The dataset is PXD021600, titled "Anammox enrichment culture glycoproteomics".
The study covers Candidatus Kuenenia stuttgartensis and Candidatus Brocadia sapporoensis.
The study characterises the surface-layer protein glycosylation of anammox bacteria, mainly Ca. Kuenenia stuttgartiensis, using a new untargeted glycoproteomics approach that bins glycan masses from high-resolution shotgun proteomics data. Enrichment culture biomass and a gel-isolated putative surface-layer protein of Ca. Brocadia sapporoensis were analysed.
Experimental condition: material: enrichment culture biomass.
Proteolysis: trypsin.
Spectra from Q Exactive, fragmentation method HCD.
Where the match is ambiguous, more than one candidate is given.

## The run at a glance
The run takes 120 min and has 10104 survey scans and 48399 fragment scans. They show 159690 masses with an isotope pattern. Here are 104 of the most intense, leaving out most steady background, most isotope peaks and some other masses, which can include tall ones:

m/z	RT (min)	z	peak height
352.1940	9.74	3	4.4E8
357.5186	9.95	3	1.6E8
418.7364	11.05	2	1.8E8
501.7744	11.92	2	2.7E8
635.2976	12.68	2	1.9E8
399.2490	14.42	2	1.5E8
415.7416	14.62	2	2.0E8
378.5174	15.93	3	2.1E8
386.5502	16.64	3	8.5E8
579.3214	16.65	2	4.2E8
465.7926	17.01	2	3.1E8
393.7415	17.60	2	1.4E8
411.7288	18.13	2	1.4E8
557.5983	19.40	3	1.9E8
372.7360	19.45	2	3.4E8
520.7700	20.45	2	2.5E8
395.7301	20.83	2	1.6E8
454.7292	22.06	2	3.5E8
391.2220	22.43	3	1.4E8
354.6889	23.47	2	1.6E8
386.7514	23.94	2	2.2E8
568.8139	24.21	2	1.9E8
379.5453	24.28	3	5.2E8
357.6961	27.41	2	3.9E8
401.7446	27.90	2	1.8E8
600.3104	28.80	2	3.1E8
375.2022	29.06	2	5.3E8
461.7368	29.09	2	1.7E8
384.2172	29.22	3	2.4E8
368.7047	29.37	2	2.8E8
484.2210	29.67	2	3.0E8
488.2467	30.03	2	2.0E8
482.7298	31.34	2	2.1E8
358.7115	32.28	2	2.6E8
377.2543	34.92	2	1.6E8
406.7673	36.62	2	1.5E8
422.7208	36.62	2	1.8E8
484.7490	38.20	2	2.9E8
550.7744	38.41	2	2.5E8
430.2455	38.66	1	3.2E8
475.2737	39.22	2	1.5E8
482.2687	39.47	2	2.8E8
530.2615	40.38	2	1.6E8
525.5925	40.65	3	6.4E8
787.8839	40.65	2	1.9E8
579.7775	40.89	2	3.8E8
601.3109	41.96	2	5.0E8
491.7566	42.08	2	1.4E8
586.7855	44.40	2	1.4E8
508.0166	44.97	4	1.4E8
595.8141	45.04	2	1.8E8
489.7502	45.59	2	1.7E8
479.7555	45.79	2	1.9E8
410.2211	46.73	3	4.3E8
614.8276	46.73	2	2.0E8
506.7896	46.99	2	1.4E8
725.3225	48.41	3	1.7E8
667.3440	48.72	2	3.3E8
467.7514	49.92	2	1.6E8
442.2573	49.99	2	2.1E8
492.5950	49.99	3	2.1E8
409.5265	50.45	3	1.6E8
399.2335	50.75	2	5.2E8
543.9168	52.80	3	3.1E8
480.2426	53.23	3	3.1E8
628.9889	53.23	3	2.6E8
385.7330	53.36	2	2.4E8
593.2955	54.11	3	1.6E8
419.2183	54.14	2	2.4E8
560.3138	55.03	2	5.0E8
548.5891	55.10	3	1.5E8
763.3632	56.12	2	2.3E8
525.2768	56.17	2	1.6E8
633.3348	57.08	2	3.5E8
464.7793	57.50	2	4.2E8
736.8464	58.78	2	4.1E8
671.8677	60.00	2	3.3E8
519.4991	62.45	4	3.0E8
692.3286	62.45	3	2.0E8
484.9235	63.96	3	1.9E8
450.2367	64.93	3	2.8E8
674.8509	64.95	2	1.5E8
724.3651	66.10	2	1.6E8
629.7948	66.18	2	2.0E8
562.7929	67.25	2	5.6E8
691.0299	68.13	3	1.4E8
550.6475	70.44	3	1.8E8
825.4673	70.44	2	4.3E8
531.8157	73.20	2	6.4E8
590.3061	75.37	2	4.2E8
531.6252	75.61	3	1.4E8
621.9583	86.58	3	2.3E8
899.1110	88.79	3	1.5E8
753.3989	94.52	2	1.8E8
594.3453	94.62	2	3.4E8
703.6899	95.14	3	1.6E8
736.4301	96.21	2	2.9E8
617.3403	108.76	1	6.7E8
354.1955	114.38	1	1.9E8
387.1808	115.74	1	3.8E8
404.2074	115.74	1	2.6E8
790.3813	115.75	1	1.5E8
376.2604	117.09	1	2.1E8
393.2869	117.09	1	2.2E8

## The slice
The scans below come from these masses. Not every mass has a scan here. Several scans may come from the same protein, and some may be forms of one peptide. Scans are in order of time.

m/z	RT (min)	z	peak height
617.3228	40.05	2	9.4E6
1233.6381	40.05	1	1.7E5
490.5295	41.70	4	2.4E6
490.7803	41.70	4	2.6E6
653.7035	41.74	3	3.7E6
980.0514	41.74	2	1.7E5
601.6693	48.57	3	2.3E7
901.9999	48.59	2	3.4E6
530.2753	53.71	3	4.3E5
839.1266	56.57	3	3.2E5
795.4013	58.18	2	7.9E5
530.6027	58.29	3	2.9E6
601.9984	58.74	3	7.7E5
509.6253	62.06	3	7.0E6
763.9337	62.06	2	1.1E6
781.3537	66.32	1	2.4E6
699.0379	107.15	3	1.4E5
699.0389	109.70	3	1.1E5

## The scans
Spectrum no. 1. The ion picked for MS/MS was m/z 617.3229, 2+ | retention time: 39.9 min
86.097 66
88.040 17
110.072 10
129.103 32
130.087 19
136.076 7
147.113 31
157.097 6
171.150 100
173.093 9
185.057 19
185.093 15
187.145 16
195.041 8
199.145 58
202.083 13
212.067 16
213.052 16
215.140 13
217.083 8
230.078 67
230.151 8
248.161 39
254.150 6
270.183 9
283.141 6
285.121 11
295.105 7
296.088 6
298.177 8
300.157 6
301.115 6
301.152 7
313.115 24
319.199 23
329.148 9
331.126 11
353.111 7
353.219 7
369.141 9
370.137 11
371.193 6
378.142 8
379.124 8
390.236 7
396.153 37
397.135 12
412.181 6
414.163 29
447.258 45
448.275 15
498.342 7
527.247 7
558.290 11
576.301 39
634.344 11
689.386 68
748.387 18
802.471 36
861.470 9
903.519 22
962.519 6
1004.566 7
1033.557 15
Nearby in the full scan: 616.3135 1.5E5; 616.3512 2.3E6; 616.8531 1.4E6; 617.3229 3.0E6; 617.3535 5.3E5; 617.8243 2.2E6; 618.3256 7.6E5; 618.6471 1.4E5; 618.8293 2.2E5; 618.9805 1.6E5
Leading candidate: DNTTIIEGAATK
ID confidence: very high
Assigned peaks:
86.097 66 imm L/I
88.040 17 a1
110.072 10 n/a
129.103 32 y1-18
130.087 19 y1-17
136.076 7 n/a
147.113 31 y1
157.097 6 n/a
171.150 100 n/a
173.093 9 internal-AT
185.057 19 n/a
185.093 15 n/a
187.145 16 internal-TI-28
195.041 8 n/a
199.145 58 n/a
202.083 13 a2
212.067 16 b2-18
213.052 16 b2-17
215.140 13 internal-TI
217.083 8 n/a
230.078 67 b2
230.151 8 y2-18
248.161 39 y2
254.150 6 n/a
270.183 9 n/a
283.141 6 n/a
285.121 11 n/a
295.105 7 n/a
296.088 6 n/a
298.177 8 n/a
300.157 6 internal-IEG
301.115 6 n/a
301.152 7 internal-GAAT
313.115 24 b3-18
319.199 23 y3
329.148 9 internal-EGAA
331.126 11 b3
353.111 7 n/a
353.219 7 n/a
369.141 9 n/a
370.137 11 n/a
371.193 6 internal-IEGA
378.142 8 n/a
379.124 8 n/a
390.236 7 y4
396.153 37 n/a
397.135 12 n/a
412.181 6 n/a
414.163 29 b4-18
447.258 45 y5
448.275 15 n/a
498.342 7 n/a
527.247 7 b5-18
558.290 11 y6-18
576.301 39 y6
634.344 11 n/a
689.386 68 y7
748.387 18 n/a
802.471 36 y8
861.470 9 n/a
903.519 22 y9
962.519 6 n/a
1004.566 7 y10
1033.557 15 n/a
Likely also present: VVATINGESITK, 2+, precursor 616.35. Ions: b2 199.145, b3 270.183, y6 634.344, y7 748.387, y8 861.470, y9 962.519, y10 1033.557

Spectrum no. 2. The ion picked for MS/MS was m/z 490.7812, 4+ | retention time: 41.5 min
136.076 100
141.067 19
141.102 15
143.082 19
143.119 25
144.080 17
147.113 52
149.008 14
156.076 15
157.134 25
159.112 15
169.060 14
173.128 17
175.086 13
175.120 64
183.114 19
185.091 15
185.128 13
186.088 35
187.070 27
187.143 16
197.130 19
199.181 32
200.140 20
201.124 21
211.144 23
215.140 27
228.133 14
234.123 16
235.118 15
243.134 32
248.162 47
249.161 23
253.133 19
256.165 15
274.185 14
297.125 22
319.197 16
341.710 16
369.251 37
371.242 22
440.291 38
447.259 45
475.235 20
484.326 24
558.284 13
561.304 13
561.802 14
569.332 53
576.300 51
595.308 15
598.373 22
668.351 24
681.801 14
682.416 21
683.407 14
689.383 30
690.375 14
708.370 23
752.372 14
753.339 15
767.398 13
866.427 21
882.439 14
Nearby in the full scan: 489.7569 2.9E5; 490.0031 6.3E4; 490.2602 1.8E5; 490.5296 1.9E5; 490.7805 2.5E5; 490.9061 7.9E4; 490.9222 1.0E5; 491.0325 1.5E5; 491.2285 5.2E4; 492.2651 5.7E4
Leading candidate: RITINKDNTTIIEGAATK picked at isotope +1
ID confidence: very high
Assigned peaks:
136.076 100 n/a
141.067 19 n/a
141.102 15 n/a
143.082 19 n/a
143.119 25 n/a
144.080 17 n/a
147.113 52 y1
149.008 14 n/a
156.076 15 n/a
157.134 25 n/a
159.112 15 n/a
169.060 14 n/a
173.128 17 n/a
175.086 13 n/a
175.120 64 n/a
183.114 19 n/a
185.091 15 n/a
185.128 13 n/a
186.088 35 n/a
187.070 27 n/a
187.143 16 n/a
197.130 19 n/a
199.181 32 n/a
200.140 20 n/a
201.124 21 n/a
211.144 23 n/a
215.140 27 n/a
228.133 14 n/a
234.123 16 n/a
235.118 15 n/a
243.134 32 n/a
248.162 47 y2
249.161 23 n/a
253.133 19 n/a
256.165 15 n/a
274.185 14 n/a
297.125 22 n/a
319.197 16 y3
341.710 16 n/a
369.251 37 n/a
371.242 22 b3
440.291 38 n/a
447.259 45 y5
475.235 20 n/a
484.326 24 b4
558.284 13 y6-18
561.304 13 n/a
561.802 14 n/a
569.332 53 n/a
576.300 51 y6
595.308 15 n/a
598.373 22 b5
668.351 24 n/a
681.801 14 n/a
682.416 21 n/a
683.407 14 b12-18(2+)
689.383 30 y7
690.375 14 n/a
708.370 23 n/a
752.372 14 n/a
753.339 15 n/a
767.398 13 n/a
866.427 21 n/a
882.439 14 n/a

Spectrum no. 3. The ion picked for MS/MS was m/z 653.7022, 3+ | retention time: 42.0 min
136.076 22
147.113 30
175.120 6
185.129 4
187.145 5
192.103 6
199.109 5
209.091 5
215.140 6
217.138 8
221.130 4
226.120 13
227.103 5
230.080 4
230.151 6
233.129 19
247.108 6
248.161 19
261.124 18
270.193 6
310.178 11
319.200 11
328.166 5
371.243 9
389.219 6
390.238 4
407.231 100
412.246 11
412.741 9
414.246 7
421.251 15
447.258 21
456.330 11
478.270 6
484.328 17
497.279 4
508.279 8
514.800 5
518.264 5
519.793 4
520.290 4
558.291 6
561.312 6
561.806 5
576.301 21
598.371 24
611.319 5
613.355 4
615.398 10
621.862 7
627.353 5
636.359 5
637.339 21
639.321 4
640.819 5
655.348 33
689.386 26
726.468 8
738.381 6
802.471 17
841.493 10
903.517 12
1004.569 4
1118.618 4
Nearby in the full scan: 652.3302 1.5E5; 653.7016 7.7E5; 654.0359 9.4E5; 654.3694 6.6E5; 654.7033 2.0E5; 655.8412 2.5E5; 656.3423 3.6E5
Against scan 1, the neutral mass is about 725.45 Da heavier. Recurring here: that scan's y3, y4, y5, y6, y7, y8, y9 and y10.
Leading candidate: RITINKDNTTIIEGAATK
ID confidence: very high
Assigned peaks:
136.076 22 n/a
147.113 30 y1
175.120 6 n/a
185.129 4 n/a
187.145 5 internal-IT-28
192.103 6 n/a
199.109 5 n/a
209.091 5 n/a
215.140 6 internal-IT
217.138 8 n/a
221.130 4 n/a
226.120 13 n/a
227.103 5 n/a
230.080 4 internal-DN
230.151 6 y2-18
233.129 19 n/a
247.108 6 n/a
248.161 19 y2
261.124 18 n/a
270.193 6 b2
310.178 11 n/a
319.200 11 y3
328.166 5 n/a
371.243 9 b3
389.219 6 n/a
390.238 4 y4
407.231 100 n/a
412.246 11 b7-18(2+)
412.741 9 b7-17(2+)
414.246 7 n/a
421.251 15 b7(2+)
447.258 21 y5
456.330 11 a4
478.270 6 b8(2+)
484.328 17 b4
497.279 4 n/a
508.279 8 n/a
514.800 5 n/a
518.264 5 n/a
519.793 4 b9-18(2+)
520.290 4 b9-17(2+)
558.291 6 y6-18
561.312 6 n/a
561.806 5 n/a
576.301 21 y6
598.371 24 b5
611.319 5 n/a
613.355 4 n/a
615.398 10 n/a
621.862 7 n/a
627.353 5 b11-17(2+)
636.359 5 n/a
637.339 21 n/a
639.321 4 n/a
640.819 5 n/a
655.348 33 n/a
689.386 26 y7
726.468 8 b6
738.381 6 n/a
802.471 17 y8
841.493 10 b7
903.517 12 y9
1004.569 4 y10
1118.618 4 y11

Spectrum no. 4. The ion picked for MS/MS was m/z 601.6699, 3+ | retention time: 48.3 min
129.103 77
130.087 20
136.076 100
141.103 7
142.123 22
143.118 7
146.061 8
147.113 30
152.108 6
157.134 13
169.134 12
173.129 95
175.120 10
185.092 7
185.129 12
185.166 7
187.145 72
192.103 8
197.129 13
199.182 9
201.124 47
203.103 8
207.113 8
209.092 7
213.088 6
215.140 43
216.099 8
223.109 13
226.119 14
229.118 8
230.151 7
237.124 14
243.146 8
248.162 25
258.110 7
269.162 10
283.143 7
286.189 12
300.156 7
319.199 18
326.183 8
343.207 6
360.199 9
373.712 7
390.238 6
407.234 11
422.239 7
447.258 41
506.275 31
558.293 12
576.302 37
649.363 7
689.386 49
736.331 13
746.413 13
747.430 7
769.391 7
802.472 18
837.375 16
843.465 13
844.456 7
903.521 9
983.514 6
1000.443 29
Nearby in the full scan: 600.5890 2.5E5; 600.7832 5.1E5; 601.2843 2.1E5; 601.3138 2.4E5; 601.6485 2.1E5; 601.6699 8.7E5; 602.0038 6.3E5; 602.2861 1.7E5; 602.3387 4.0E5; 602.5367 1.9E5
Against scan 3, this peptide measures about 156.10 Da lighter. Shared peaks include that scan's y2, y3, y4, y5, y6, y7, y8 and y9. Moved by the same mass: that scan's b3 to 215.140 (b2 here).
Leading candidate: ITINKDNTTIIEGAATK
ID confidence: very high
Assigned peaks:
129.103 77 y1-18
130.087 20 y1-17
136.076 100 n/a
141.103 7 n/a
142.123 22 n/a
143.118 7 n/a
146.061 8 n/a
147.113 30 y1
152.108 6 n/a
157.134 13 n/a
169.134 12 n/a
173.129 95 n/a
175.120 10 n/a
185.092 7 n/a
185.129 12 n/a
185.166 7 n/a
187.145 72 a2
192.103 8 n/a
197.129 13 b2-18
199.182 9 n/a
201.124 47 n/a
203.103 8 n/a
207.113 8 n/a
209.092 7 n/a
213.088 6 n/a
215.140 43 b2
216.099 8 n/a
223.109 13 n/a
226.119 14 n/a
229.118 8 n/a
230.151 7 y2-18
237.124 14 n/a
243.146 8 n/a
248.162 25 y2
258.110 7 internal-EGA
269.162 10 n/a
283.143 7 n/a
286.189 12 n/a
300.156 7 internal-IEG
319.199 18 y3
326.183 8 n/a
343.207 6 n/a
360.199 9 n/a
373.712 7 n/a
390.238 6 y4
407.234 11 n/a
422.239 7 n/a
447.258 41 y5
506.275 31 n/a
558.293 12 y6-18
576.302 37 y6
649.363 7 n/a
689.386 49 y7
736.331 13 n/a
746.413 13 n/a
747.430 7 n/a
769.391 7 n/a
802.472 18 y8
837.375 16 n/a
843.465 13 n/a
844.456 7 n/a
903.521 9 y9
983.514 6 b9-18
1000.443 29 n/a

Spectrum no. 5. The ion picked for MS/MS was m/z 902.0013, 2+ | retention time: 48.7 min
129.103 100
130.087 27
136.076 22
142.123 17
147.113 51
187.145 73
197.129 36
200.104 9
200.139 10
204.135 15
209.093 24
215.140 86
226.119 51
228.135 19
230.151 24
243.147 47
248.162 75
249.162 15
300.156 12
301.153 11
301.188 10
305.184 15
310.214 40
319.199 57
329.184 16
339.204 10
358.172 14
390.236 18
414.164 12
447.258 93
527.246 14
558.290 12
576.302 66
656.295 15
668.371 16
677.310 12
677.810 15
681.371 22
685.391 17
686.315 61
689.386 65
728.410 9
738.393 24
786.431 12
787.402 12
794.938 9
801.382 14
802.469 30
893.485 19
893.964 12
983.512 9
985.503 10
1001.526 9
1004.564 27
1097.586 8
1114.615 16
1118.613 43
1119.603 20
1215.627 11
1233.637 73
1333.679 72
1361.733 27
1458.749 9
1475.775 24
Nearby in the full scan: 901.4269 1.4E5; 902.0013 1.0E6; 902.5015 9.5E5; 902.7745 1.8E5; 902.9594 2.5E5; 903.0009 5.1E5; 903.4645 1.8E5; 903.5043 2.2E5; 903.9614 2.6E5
The same neutral mass as scan 4, at another charge and at about the same time. The peaks in common include scan 4's y1, y2, y3, y4, y5, y6, y7 and y8.
Leading candidate: ITINKDNTTIIEGAATK
ID confidence: very high
Assigned peaks:
129.103 100 y1-18
130.087 27 y1-17
136.076 22 n/a
142.123 17 n/a
147.113 51 y1
187.145 73 a2
197.129 36 b2-18
200.104 9 internal-GAA
200.139 10 internal-IN-28
204.135 15 n/a
209.093 24 n/a
215.140 86 b2
226.119 51 n/a
228.135 19 internal-IN
230.151 24 y2-18
243.147 47 internal-NK
248.162 75 y2
249.162 15 n/a
300.156 12 internal-IEG
301.153 11 internal-GAAT
301.188 10 y3-18
305.184 15 n/a
310.214 40 b3-18
319.199 57 y3
329.184 16 internal-TIN
339.204 10 n/a
358.172 14 internal-NKD
390.236 18 y4
414.164 12 n/a
447.258 93 y5
527.246 14 n/a
558.290 12 y6-18
576.302 66 y6
656.295 15 n/a
668.371 16 n/a
677.310 12 n/a
677.810 15 n/a
681.371 22 y13(2+)
685.391 17 b6
686.315 61 n/a
689.386 65 y7
728.410 9 n/a
738.393 24 y14(2+)
786.431 12 n/a
787.402 12 n/a
794.938 9 y15(2+)
801.382 14 n/a
802.469 30 y8
893.485 19 p-17(2+)
893.964 12 n/a
983.512 9 b9-18
985.503 10 n/a
1001.526 9 b9
1004.564 27 y10
1097.586 8 b10-17
1114.615 16 b10
1118.613 43 y11
1119.603 20 n/a
1215.627 11 y12-18
1233.637 73 y12
1333.679 72 n/a
1361.733 27 y13
1458.749 9 y14-17
1475.775 24 y14

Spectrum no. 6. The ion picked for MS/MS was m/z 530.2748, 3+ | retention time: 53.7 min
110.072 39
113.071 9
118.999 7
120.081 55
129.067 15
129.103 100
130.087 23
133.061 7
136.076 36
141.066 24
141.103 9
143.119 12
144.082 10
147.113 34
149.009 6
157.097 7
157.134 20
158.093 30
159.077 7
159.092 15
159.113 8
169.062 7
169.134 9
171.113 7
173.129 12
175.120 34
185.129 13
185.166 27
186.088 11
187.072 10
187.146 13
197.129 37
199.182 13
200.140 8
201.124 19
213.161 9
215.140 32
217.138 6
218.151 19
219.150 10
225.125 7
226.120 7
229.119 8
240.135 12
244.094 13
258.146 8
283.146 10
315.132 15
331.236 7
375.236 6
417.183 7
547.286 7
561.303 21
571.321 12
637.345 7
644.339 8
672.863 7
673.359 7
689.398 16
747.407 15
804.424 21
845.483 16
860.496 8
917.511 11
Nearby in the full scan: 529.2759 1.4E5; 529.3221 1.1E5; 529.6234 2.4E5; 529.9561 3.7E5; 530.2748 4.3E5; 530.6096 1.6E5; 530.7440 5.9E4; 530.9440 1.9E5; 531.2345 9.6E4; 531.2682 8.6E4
Leading candidate: NANGDEKIGMDLIAK
ID confidence: high
Assigned peaks:
110.072 39 n/a
113.071 9 n/a
118.999 7 n/a
120.081 55 n/a
129.067 15 n/a
129.103 100 y1-18
130.087 23 y1-17
133.061 7 n/a
136.076 36 n/a
141.066 24 n/a
141.103 9 n/a
143.119 12 n/a
144.082 10 n/a
147.113 34 y1
149.009 6 n/a
157.097 7 n/a
157.134 20 n/a
158.093 30 a2
159.077 7 n/a
159.092 15 n/a
159.113 8 n/a
169.062 7 b2-17
169.134 9 n/a
171.113 7 n/a
173.129 12 n/a
175.120 34 n/a
185.129 13 n/a
185.166 27 n/a
186.088 11 b2
187.072 10 n/a
187.146 13 n/a
197.129 37 n/a
199.182 13 n/a
200.140 8 y2-18
201.124 19 y2-17
213.161 9 n/a
215.140 32 n/a
217.138 6 n/a
218.151 19 y2
219.150 10 n/a
225.125 7 n/a
226.120 7 n/a
229.119 8 n/a
240.135 12 n/a
244.094 13 n/a
258.146 8 n/a
283.146 10 n/a
315.132 15 n/a
331.236 7 y3
375.236 6 n/a
417.183 7 n/a
547.286 7 n/a
561.303 21 n/a
571.321 12 n/a
637.345 7 n/a
644.339 8 n/a
672.863 7 n/a
673.359 7 y6-17
689.398 16 n/a
747.407 15 y7
804.424 21 n/a
845.483 16 n/a
860.496 8 y8
917.511 11 n/a
Likely also present: EIADQLIDKGEVTR, 3+, precursor 529.62. Ions: y1 175.120, y3 375.236, y5 561.303, y6 689.398, y7 804.424, y8 917.511

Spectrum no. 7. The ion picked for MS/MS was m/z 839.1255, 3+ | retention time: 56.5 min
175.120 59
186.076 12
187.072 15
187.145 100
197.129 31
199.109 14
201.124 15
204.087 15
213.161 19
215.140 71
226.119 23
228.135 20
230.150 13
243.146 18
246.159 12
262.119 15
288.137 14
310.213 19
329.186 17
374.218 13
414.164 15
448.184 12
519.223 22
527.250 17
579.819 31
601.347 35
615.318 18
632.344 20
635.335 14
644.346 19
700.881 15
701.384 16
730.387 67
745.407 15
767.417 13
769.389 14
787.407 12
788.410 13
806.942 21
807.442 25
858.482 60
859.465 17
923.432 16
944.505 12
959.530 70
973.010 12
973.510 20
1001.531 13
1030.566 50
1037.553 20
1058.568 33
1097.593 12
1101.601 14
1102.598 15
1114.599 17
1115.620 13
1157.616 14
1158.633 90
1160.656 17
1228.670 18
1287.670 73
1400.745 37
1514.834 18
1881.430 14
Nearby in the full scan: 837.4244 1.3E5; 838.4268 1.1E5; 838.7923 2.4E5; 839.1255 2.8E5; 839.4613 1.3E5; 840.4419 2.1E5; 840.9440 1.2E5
Leading candidate: ITINKDNTTIIEGAATKENIQAR picked at isotope +1
ID confidence: very high
Assigned peaks:
175.120 59 y1
186.076 12 n/a
187.072 15 internal-EG
187.145 100 a2
197.129 31 b2-18
199.109 14 n/a
201.124 15 n/a
204.087 15 n/a
213.161 19 n/a
215.140 71 b2
226.119 23 n/a
228.135 20 internal-IN
230.150 13 internal-TK
243.146 18 internal-NK
246.159 12 y2
262.119 15 n/a
288.137 14 n/a
310.213 19 b3-18
329.186 17 internal-TIN
374.218 13 y3
414.164 15 n/a
448.184 12 n/a
519.223 22 n/a
527.250 17 n/a
579.819 31 y11(2+)
601.347 35 y5
615.318 18 n/a
632.344 20 n/a
635.335 14 y12-18(2+)
644.346 19 y12(2+)
700.881 15 y13(2+)
701.384 16 y13(2+)+i
730.387 67 y6
745.407 15 n/a
767.417 13 y21(3+)
769.389 14 n/a
787.407 12 n/a
788.410 13 n/a
806.942 21 n/a
807.442 25 n/a
858.482 60 y7
859.465 17 n/a
923.432 16 n/a
944.505 12 n/a
959.530 70 y8
973.010 12 y18(2+)
973.510 20 y18(2+)+i
1001.531 13 b9
1030.566 50 y9
1037.553 20 n/a
1058.568 33 n/a
1097.593 12 b10-17
1101.601 14 y10
1102.598 15 y10+i
1114.599 17 b10
1115.620 13 n/a
1157.616 14 n/a
1158.633 90 y11
1160.656 17 n/a
1228.670 18 n/a
1287.670 73 y12
1400.745 37 y13
1514.834 18 n/a
1881.430 14 n/a

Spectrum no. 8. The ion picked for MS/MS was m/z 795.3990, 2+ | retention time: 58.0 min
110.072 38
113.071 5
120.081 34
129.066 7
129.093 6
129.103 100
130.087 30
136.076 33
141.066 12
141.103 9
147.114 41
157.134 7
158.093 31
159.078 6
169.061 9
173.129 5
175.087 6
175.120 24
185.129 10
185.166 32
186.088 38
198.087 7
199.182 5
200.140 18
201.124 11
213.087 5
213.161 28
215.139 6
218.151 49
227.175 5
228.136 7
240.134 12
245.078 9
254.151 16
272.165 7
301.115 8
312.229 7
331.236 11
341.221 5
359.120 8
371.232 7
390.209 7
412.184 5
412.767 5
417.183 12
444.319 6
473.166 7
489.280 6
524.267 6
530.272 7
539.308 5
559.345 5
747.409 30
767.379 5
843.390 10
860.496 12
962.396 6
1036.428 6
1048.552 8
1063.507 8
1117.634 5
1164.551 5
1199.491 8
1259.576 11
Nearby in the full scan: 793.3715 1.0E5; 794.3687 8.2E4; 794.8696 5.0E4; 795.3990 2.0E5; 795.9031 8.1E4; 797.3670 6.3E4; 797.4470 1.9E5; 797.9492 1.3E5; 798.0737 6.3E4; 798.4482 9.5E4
Relative to scan 6, the neutral mass is about 0.98 Da heavier. Shared peaks include that scan's b2, y1, y2, y3, y7 and y8.
Leading candidate: NAN[Deamidated]GDEKIGMDLIAK
ID confidence: very high
Assigned peaks:
110.072 38 n/a
113.071 5 n/a
120.081 34 n/a
129.066 7 n/a
129.093 6 n/a
129.103 100 y1-18
130.087 30 y1-17
136.076 33 n/a
141.066 12 n/a
141.103 9 n/a
147.114 41 y1
157.134 7 n/a
158.093 31 a2
159.078 6 n/a
169.061 9 b2-17
173.129 5 n/a
175.087 6 n/a
175.120 24 n/a
185.129 10 n/a
185.166 32 n/a
186.088 38 b2
198.087 7 n/a
199.182 5 n/a
200.140 18 y2-18
201.124 11 y2-17
213.087 5 n/a
213.161 28 n/a
215.139 6 n/a
218.151 49 y2
227.175 5 n/a
228.136 7 n/a
240.134 12 n/a
245.078 9 n/a
254.151 16 n/a
272.165 7 n/a
301.115 8 b3
312.229 7 n/a
331.236 11 y3
341.221 5 n/a
359.120 8 internal-AN[Deamidated]GD
371.232 7 internal-EKI
390.209 7 n/a
412.184 5 n/a
412.767 5 n/a
417.183 12 internal-IGMD
444.319 6 y4
473.166 7 b5
489.280 6 n/a
524.267 6 n/a
530.272 7 n/a
539.308 5 n/a
559.345 5 y5
747.409 30 y7
767.379 5 n/a
843.390 10 b8
860.496 12 y8
962.396 6 n/a
1036.428 6 n/a
1048.552 8 n/a
1063.507 8 n/a
1117.634 5 y10
1164.551 5 n/a
1199.491 8 n/a
1259.576 11 n/a

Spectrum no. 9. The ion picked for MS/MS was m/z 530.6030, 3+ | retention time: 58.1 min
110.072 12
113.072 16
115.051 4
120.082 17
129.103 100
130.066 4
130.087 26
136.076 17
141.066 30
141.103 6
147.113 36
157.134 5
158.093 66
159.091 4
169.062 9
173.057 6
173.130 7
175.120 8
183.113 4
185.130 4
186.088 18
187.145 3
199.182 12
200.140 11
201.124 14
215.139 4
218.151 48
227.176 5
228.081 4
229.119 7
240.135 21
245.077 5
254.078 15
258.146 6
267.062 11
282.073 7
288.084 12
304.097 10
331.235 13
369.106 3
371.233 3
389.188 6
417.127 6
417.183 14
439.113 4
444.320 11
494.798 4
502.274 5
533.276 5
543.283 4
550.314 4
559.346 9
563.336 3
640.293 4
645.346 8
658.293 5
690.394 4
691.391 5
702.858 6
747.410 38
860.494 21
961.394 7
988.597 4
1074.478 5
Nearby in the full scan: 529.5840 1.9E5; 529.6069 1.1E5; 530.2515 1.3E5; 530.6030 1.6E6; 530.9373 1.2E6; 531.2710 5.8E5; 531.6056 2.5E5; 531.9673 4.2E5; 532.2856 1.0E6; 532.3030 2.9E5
Same neutral mass as scan 8, at another charge and at about the same time. Recurring here: that scan's b2, y1, y2, y3, y4, y5, y7 and y8.
Leading candidate: NAN[Deamidated]GDEKIGMDLIAK
ID confidence: high
Assigned peaks:
110.072 12 n/a
113.072 16 n/a
115.051 4 n/a
120.082 17 n/a
129.103 100 y1-18
130.066 4 n/a
130.087 26 y1-17
136.076 17 n/a
141.066 30 n/a
141.103 6 n/a
147.113 36 y1
157.134 5 internal-IA-28
158.093 66 a2
159.091 4 n/a
169.062 9 b2-17
173.057 6 internal-N[Deamidated]G
173.130 7 n/a
175.120 8 n/a
183.113 4 n/a
185.130 4 internal-IA
186.088 18 b2
187.145 3 n/a
199.182 12 internal-LI-28
200.140 11 y2-18
201.124 14 y2-17
215.139 4 n/a
218.151 48 y2
227.176 5 internal-LI
228.081 4 n/a
229.119 7 internal-DL
240.135 21 internal-EK-18
245.077 5 internal-DE
254.078 15 n/a
258.146 6 internal-EK
267.062 11 n/a
282.073 7 n/a
288.084 12 internal-N[Deamidated]GD
304.097 10 internal-GMD
331.235 13 y3
369.106 3 n/a
371.233 3 internal-EKI
389.188 6 n/a
417.127 6 internal-N[Deamidated]GDE
417.183 14 internal-IGMD
439.113 4 n/a
444.320 11 y4
494.798 4 y9(2+)
502.274 5 n/a
533.276 5 n/a
543.283 4 n/a
550.314 4 y10-18(2+)
559.346 9 y5
563.336 3 n/a
640.293 4 n/a
645.346 8 y12(2+)
658.293 5 n/a
690.394 4 y6
691.391 5 n/a
702.858 6 y13(2+)
747.410 38 y7
860.494 21 y8
961.394 7 n/a
988.597 4 y9
1074.478 5 n/a

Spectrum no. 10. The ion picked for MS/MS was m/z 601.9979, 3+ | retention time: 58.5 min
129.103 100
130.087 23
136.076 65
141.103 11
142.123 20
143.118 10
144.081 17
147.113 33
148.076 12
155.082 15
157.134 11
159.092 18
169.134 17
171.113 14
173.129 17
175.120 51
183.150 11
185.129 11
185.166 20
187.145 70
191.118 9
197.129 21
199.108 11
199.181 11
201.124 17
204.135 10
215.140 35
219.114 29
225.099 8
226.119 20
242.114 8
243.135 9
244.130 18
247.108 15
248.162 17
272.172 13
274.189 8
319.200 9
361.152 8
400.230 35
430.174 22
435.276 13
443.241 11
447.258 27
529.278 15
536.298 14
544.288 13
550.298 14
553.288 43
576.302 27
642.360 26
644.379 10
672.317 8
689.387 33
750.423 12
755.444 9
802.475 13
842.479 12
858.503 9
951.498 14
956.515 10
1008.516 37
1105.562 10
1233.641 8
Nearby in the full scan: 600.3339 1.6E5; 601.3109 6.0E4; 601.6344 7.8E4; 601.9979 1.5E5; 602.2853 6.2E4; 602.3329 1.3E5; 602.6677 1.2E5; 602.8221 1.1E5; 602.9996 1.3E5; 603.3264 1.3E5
Against scan 5, this peptide measures about 0.98 Da heavier. Shared peaks include scan 5's y1, y2, y3, y5, y6, y7, y8 and y12.
Leading candidate: ITIN[Deamidated]KDNTTIIEGAATK
ID confidence: moderate
Competing matches: ITINKDN[Deamidated]TTIIEGAATK - very low
The doubt is over which residue is modified.
Assigned peaks for the first candidate:
129.103 100 y1-18
130.087 23 y1-17
136.076 65 n/a
141.103 11 n/a
142.123 20 n/a
143.118 10 n/a
144.081 17 n/a
147.113 33 y1
148.076 12 n/a
155.082 15 n/a
157.134 11 n/a
159.092 18 n/a
169.134 17 n/a
171.113 14 n/a
173.129 17 n/a
175.120 51 n/a
183.150 11 n/a
185.129 11 n/a
185.166 20 n/a
187.145 70 a2
191.118 9 n/a
197.129 21 b2-18
199.108 11 n/a
199.181 11 n/a
201.124 17 n/a
204.135 10 n/a
215.140 35 b2
219.114 29 n/a
225.099 8 n/a
226.119 20 internal-AAT-18
242.114 8 n/a
243.135 9 n/a
244.130 18 internal-AAT
247.108 15 n/a
248.162 17 y2
272.172 13 n/a
274.189 8 n/a
319.200 9 y3
361.152 8 n/a
400.230 35 n/a
430.174 22 n/a
435.276 13 n/a
443.241 11 n/a
447.258 27 y5
529.278 15 n/a
536.298 14 n/a
544.288 13 n/a
550.298 14 n/a
553.288 43 n/a
576.302 27 y6
642.360 26 n/a
644.379 10 n/a
672.317 8 n/a
689.387 33 y7
750.423 12 n/a
755.444 9 n/a
802.475 13 y8
842.479 12 n/a
858.503 9 n/a
951.498 14 n/a
956.515 10 n/a
1008.516 37 n/a
1105.562 10 n/a
1233.641 8 y12

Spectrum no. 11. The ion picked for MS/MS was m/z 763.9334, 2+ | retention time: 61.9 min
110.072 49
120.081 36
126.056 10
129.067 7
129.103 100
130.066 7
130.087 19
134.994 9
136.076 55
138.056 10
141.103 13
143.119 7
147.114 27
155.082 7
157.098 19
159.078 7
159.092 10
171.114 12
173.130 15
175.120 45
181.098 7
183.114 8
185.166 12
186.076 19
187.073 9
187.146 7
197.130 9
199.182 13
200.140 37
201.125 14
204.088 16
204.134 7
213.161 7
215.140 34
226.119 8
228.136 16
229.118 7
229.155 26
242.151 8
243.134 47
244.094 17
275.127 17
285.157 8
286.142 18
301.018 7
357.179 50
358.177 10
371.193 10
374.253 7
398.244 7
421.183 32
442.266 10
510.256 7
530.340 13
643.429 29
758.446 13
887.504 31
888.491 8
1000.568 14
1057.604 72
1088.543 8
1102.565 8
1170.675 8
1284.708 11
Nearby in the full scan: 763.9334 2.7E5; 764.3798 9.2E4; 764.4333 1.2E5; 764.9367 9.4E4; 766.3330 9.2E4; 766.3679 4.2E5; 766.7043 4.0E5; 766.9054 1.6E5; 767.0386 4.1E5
Leading candidate: LENIGIEDLGVAKR
ID confidence: very high
Assigned peaks:
110.072 49 n/a
120.081 36 n/a
126.056 10 n/a
129.067 7 n/a
129.103 100 n/a
130.066 7 n/a
130.087 19 n/a
134.994 9 n/a
136.076 55 n/a
138.056 10 n/a
141.103 13 n/a
143.119 7 n/a
147.114 27 n/a
155.082 7 n/a
157.098 19 n/a
159.078 7 n/a
159.092 10 n/a
171.114 12 n/a
173.130 15 n/a
175.120 45 y1
181.098 7 n/a
183.114 8 n/a
185.166 12 n/a
186.076 19 n/a
187.073 9 n/a
187.146 7 n/a
197.130 9 n/a
199.182 13 n/a
200.140 37 n/a
201.125 14 n/a
204.088 16 n/a
204.134 7 n/a
213.161 7 n/a
215.140 34 a2
226.119 8 n/a
228.136 16 internal-GVA
229.118 7 n/a
229.155 26 n/a
242.151 8 n/a
243.134 47 b2
244.094 17 n/a
275.127 17 n/a
285.157 8 internal-NIG
286.142 18 internal-DLG
301.018 7 n/a
357.179 50 b3
358.177 10 n/a
371.193 10 n/a
374.253 7 y3
398.244 7 n/a
421.183 32 n/a
442.266 10 n/a
510.256 7 b5-17
530.340 13 y5
643.429 29 y6
758.446 13 y7
887.504 31 y8
888.491 8 n/a
1000.568 14 y9
1057.604 72 y10
1088.543 8 n/a
1102.565 8 n/a
1170.675 8 y11
1284.708 11 y12

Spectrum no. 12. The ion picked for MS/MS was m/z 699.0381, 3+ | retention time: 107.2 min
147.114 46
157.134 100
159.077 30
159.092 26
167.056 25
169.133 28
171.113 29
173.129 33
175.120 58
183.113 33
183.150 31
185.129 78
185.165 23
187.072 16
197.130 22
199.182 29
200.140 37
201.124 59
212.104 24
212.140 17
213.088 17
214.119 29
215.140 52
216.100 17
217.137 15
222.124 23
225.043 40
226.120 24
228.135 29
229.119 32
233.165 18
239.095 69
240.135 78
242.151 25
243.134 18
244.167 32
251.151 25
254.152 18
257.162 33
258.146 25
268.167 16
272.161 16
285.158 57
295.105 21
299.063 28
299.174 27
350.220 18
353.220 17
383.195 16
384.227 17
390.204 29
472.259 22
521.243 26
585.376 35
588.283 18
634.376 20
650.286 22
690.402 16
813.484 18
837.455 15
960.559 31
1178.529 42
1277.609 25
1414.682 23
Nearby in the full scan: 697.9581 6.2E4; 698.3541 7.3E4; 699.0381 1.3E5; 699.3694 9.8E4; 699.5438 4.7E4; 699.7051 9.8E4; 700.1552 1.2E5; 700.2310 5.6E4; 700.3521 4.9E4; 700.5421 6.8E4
Leading candidate: LAGGVAVIHVGAATEVEMNEK
ID confidence: very high
Assigned peaks:
147.114 46 y1
157.134 100 a2
159.077 30 n/a
159.092 26 n/a
167.056 25 n/a
169.133 28 n/a
171.113 29 n/a
173.129 33 n/a
175.120 58 n/a
183.113 33 n/a
183.150 31 n/a
185.129 78 b2
185.165 23 n/a
187.072 16 n/a
197.130 22 n/a
199.182 29 n/a
200.140 37 n/a
201.124 59 n/a
212.104 24 n/a
212.140 17 n/a
213.088 17 n/a
214.119 29 internal-GGV
215.140 52 n/a
216.100 17 n/a
217.137 15 n/a
222.124 23 n/a
225.043 40 n/a
226.120 24 n/a
228.135 29 internal-GVA
229.119 32 n/a
233.165 18 n/a
239.095 69 n/a
240.135 78 n/a
242.151 25 b3
243.134 18 n/a
244.167 32 n/a
251.151 25 n/a
254.152 18 n/a
257.162 33 n/a
258.146 25 y2-18
268.167 16 n/a
272.161 16 n/a
285.158 57 internal-AGGV
295.105 21 n/a
299.063 28 n/a
299.174 27 b4
350.220 18 internal-VIH
353.220 17 n/a
383.195 16 n/a
384.227 17 n/a
390.204 29 y3
472.259 22 n/a
521.243 26 y4
585.376 35 n/a
588.283 18 n/a
634.376 20 n/a
650.286 22 y5
690.402 16 n/a
813.484 18 n/a
837.455 15 n/a
960.559 31 n/a
1178.529 42 y11
1277.609 25 y12
1414.682 23 y13

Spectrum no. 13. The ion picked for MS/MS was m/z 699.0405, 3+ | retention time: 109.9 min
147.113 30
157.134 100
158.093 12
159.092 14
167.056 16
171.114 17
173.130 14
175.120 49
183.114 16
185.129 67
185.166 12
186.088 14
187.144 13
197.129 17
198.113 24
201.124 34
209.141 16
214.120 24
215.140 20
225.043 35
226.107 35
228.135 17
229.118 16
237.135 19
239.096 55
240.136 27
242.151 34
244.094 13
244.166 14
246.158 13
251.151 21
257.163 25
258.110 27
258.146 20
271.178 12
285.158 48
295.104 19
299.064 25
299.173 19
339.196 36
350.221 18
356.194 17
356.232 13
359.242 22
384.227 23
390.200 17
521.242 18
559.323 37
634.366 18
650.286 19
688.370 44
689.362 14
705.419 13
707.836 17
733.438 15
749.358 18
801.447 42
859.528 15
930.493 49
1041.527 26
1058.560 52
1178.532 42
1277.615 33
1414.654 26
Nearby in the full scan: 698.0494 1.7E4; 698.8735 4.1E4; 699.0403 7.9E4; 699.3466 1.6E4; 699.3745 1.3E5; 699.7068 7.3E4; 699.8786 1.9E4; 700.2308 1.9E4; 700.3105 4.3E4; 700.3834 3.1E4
The same precursor as scan 12, but 3 min later. Shared peaks include that scan's b4, y1, y3, y4, y5, y11, y12 and y13.
Leading candidate: LAGGVAVIHVGAATEVEMNEK
ID confidence: high
Assigned peaks:
147.113 30 y1
157.134 100 a2
158.093 12 n/a
159.092 14 n/a
167.056 16 n/a
171.114 17 n/a
173.130 14 n/a
175.120 49 n/a
183.114 16 n/a
185.129 67 b2
185.166 12 n/a
186.088 14 internal-AGG
187.144 13 n/a
197.129 17 n/a
198.113 24 n/a
201.124 34 n/a
209.141 16 n/a
214.120 24 internal-GGV
215.140 20 n/a
225.043 35 n/a
226.107 35 n/a
228.135 17 internal-GVA
229.118 16 n/a
237.135 19 n/a
239.096 55 n/a
240.136 27 n/a
242.151 34 b3
244.094 13 n/a
244.166 14 n/a
246.158 13 n/a
251.151 21 n/a
257.163 25 n/a
258.110 27 n/a
258.146 20 y2-18
271.178 12 a4
285.158 48 internal-AGGV
295.104 19 n/a
299.064 25 n/a
299.173 19 b4
339.196 36 n/a
350.221 18 internal-VIH
356.194 17 n/a
356.232 13 n/a
359.242 22 n/a
384.227 23 n/a
390.200 17 y3
521.242 18 y4
559.323 37 n/a
634.366 18 n/a
650.286 19 y5
688.370 44 n/a
689.362 14 n/a
705.419 13 n/a
707.836 17 y13(2+)
733.438 15 n/a
749.358 18 y6
801.447 42 n/a
859.528 15 n/a
930.493 49 n/a
1041.527 26 n/a
1058.560 52 n/a
1178.532 42 y11
1277.615 33 y12
1414.654 26 y13

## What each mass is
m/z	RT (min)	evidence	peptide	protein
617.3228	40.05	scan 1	DNTTIIEGAATK	groEL
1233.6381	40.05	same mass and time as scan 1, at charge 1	DNTTIIEGAATK	groEL
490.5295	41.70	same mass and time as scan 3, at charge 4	RITINKDNTTIIEGAATK	groEL
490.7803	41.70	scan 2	RITINKDNTTIIEGAATK picked at isotope +1	groEL
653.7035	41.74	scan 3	RITINKDNTTIIEGAATK	groEL
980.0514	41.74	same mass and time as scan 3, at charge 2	RITINKDNTTIIEGAATK	groEL
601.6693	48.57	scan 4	ITINKDNTTIIEGAATK	groEL
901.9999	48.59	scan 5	ITINKDNTTIIEGAATK	groEL
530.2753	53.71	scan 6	NANGDEKIGMDLIAK	groEL
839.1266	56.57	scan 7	ITINKDNTTIIEGAATKENIQAR picked at isotope +1	groEL
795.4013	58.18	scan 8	NAN[Deamidated]GDEKIGMDLIAK	groEL
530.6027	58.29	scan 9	NAN[Deamidated]GDEKIGMDLIAK	groEL
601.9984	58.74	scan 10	ITIN[Deamidated]KDNTTIIEGAATK (site uncertain)	groEL
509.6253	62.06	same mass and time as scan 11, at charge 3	LENIGIEDLGVAKR	groEL
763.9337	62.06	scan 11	LENIGIEDLGVAKR	groEL
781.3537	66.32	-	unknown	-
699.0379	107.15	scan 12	LAGGVAVIHVGAATEVEMNEK	groEL
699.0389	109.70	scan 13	LAGGVAVIHVGAATEVEMNEK	groEL

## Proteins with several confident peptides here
- Scans 1, 2, 3, 4, 5, 6, 7, 8, 9, 10, 11, 12 and 13: 7 peptides of Chaperonin GroEL (groEL, Q1PY41, Kuenenia stuttgartiensis). These scans cover residues 309-345, 372-392 and 432-446 of its 539 residues.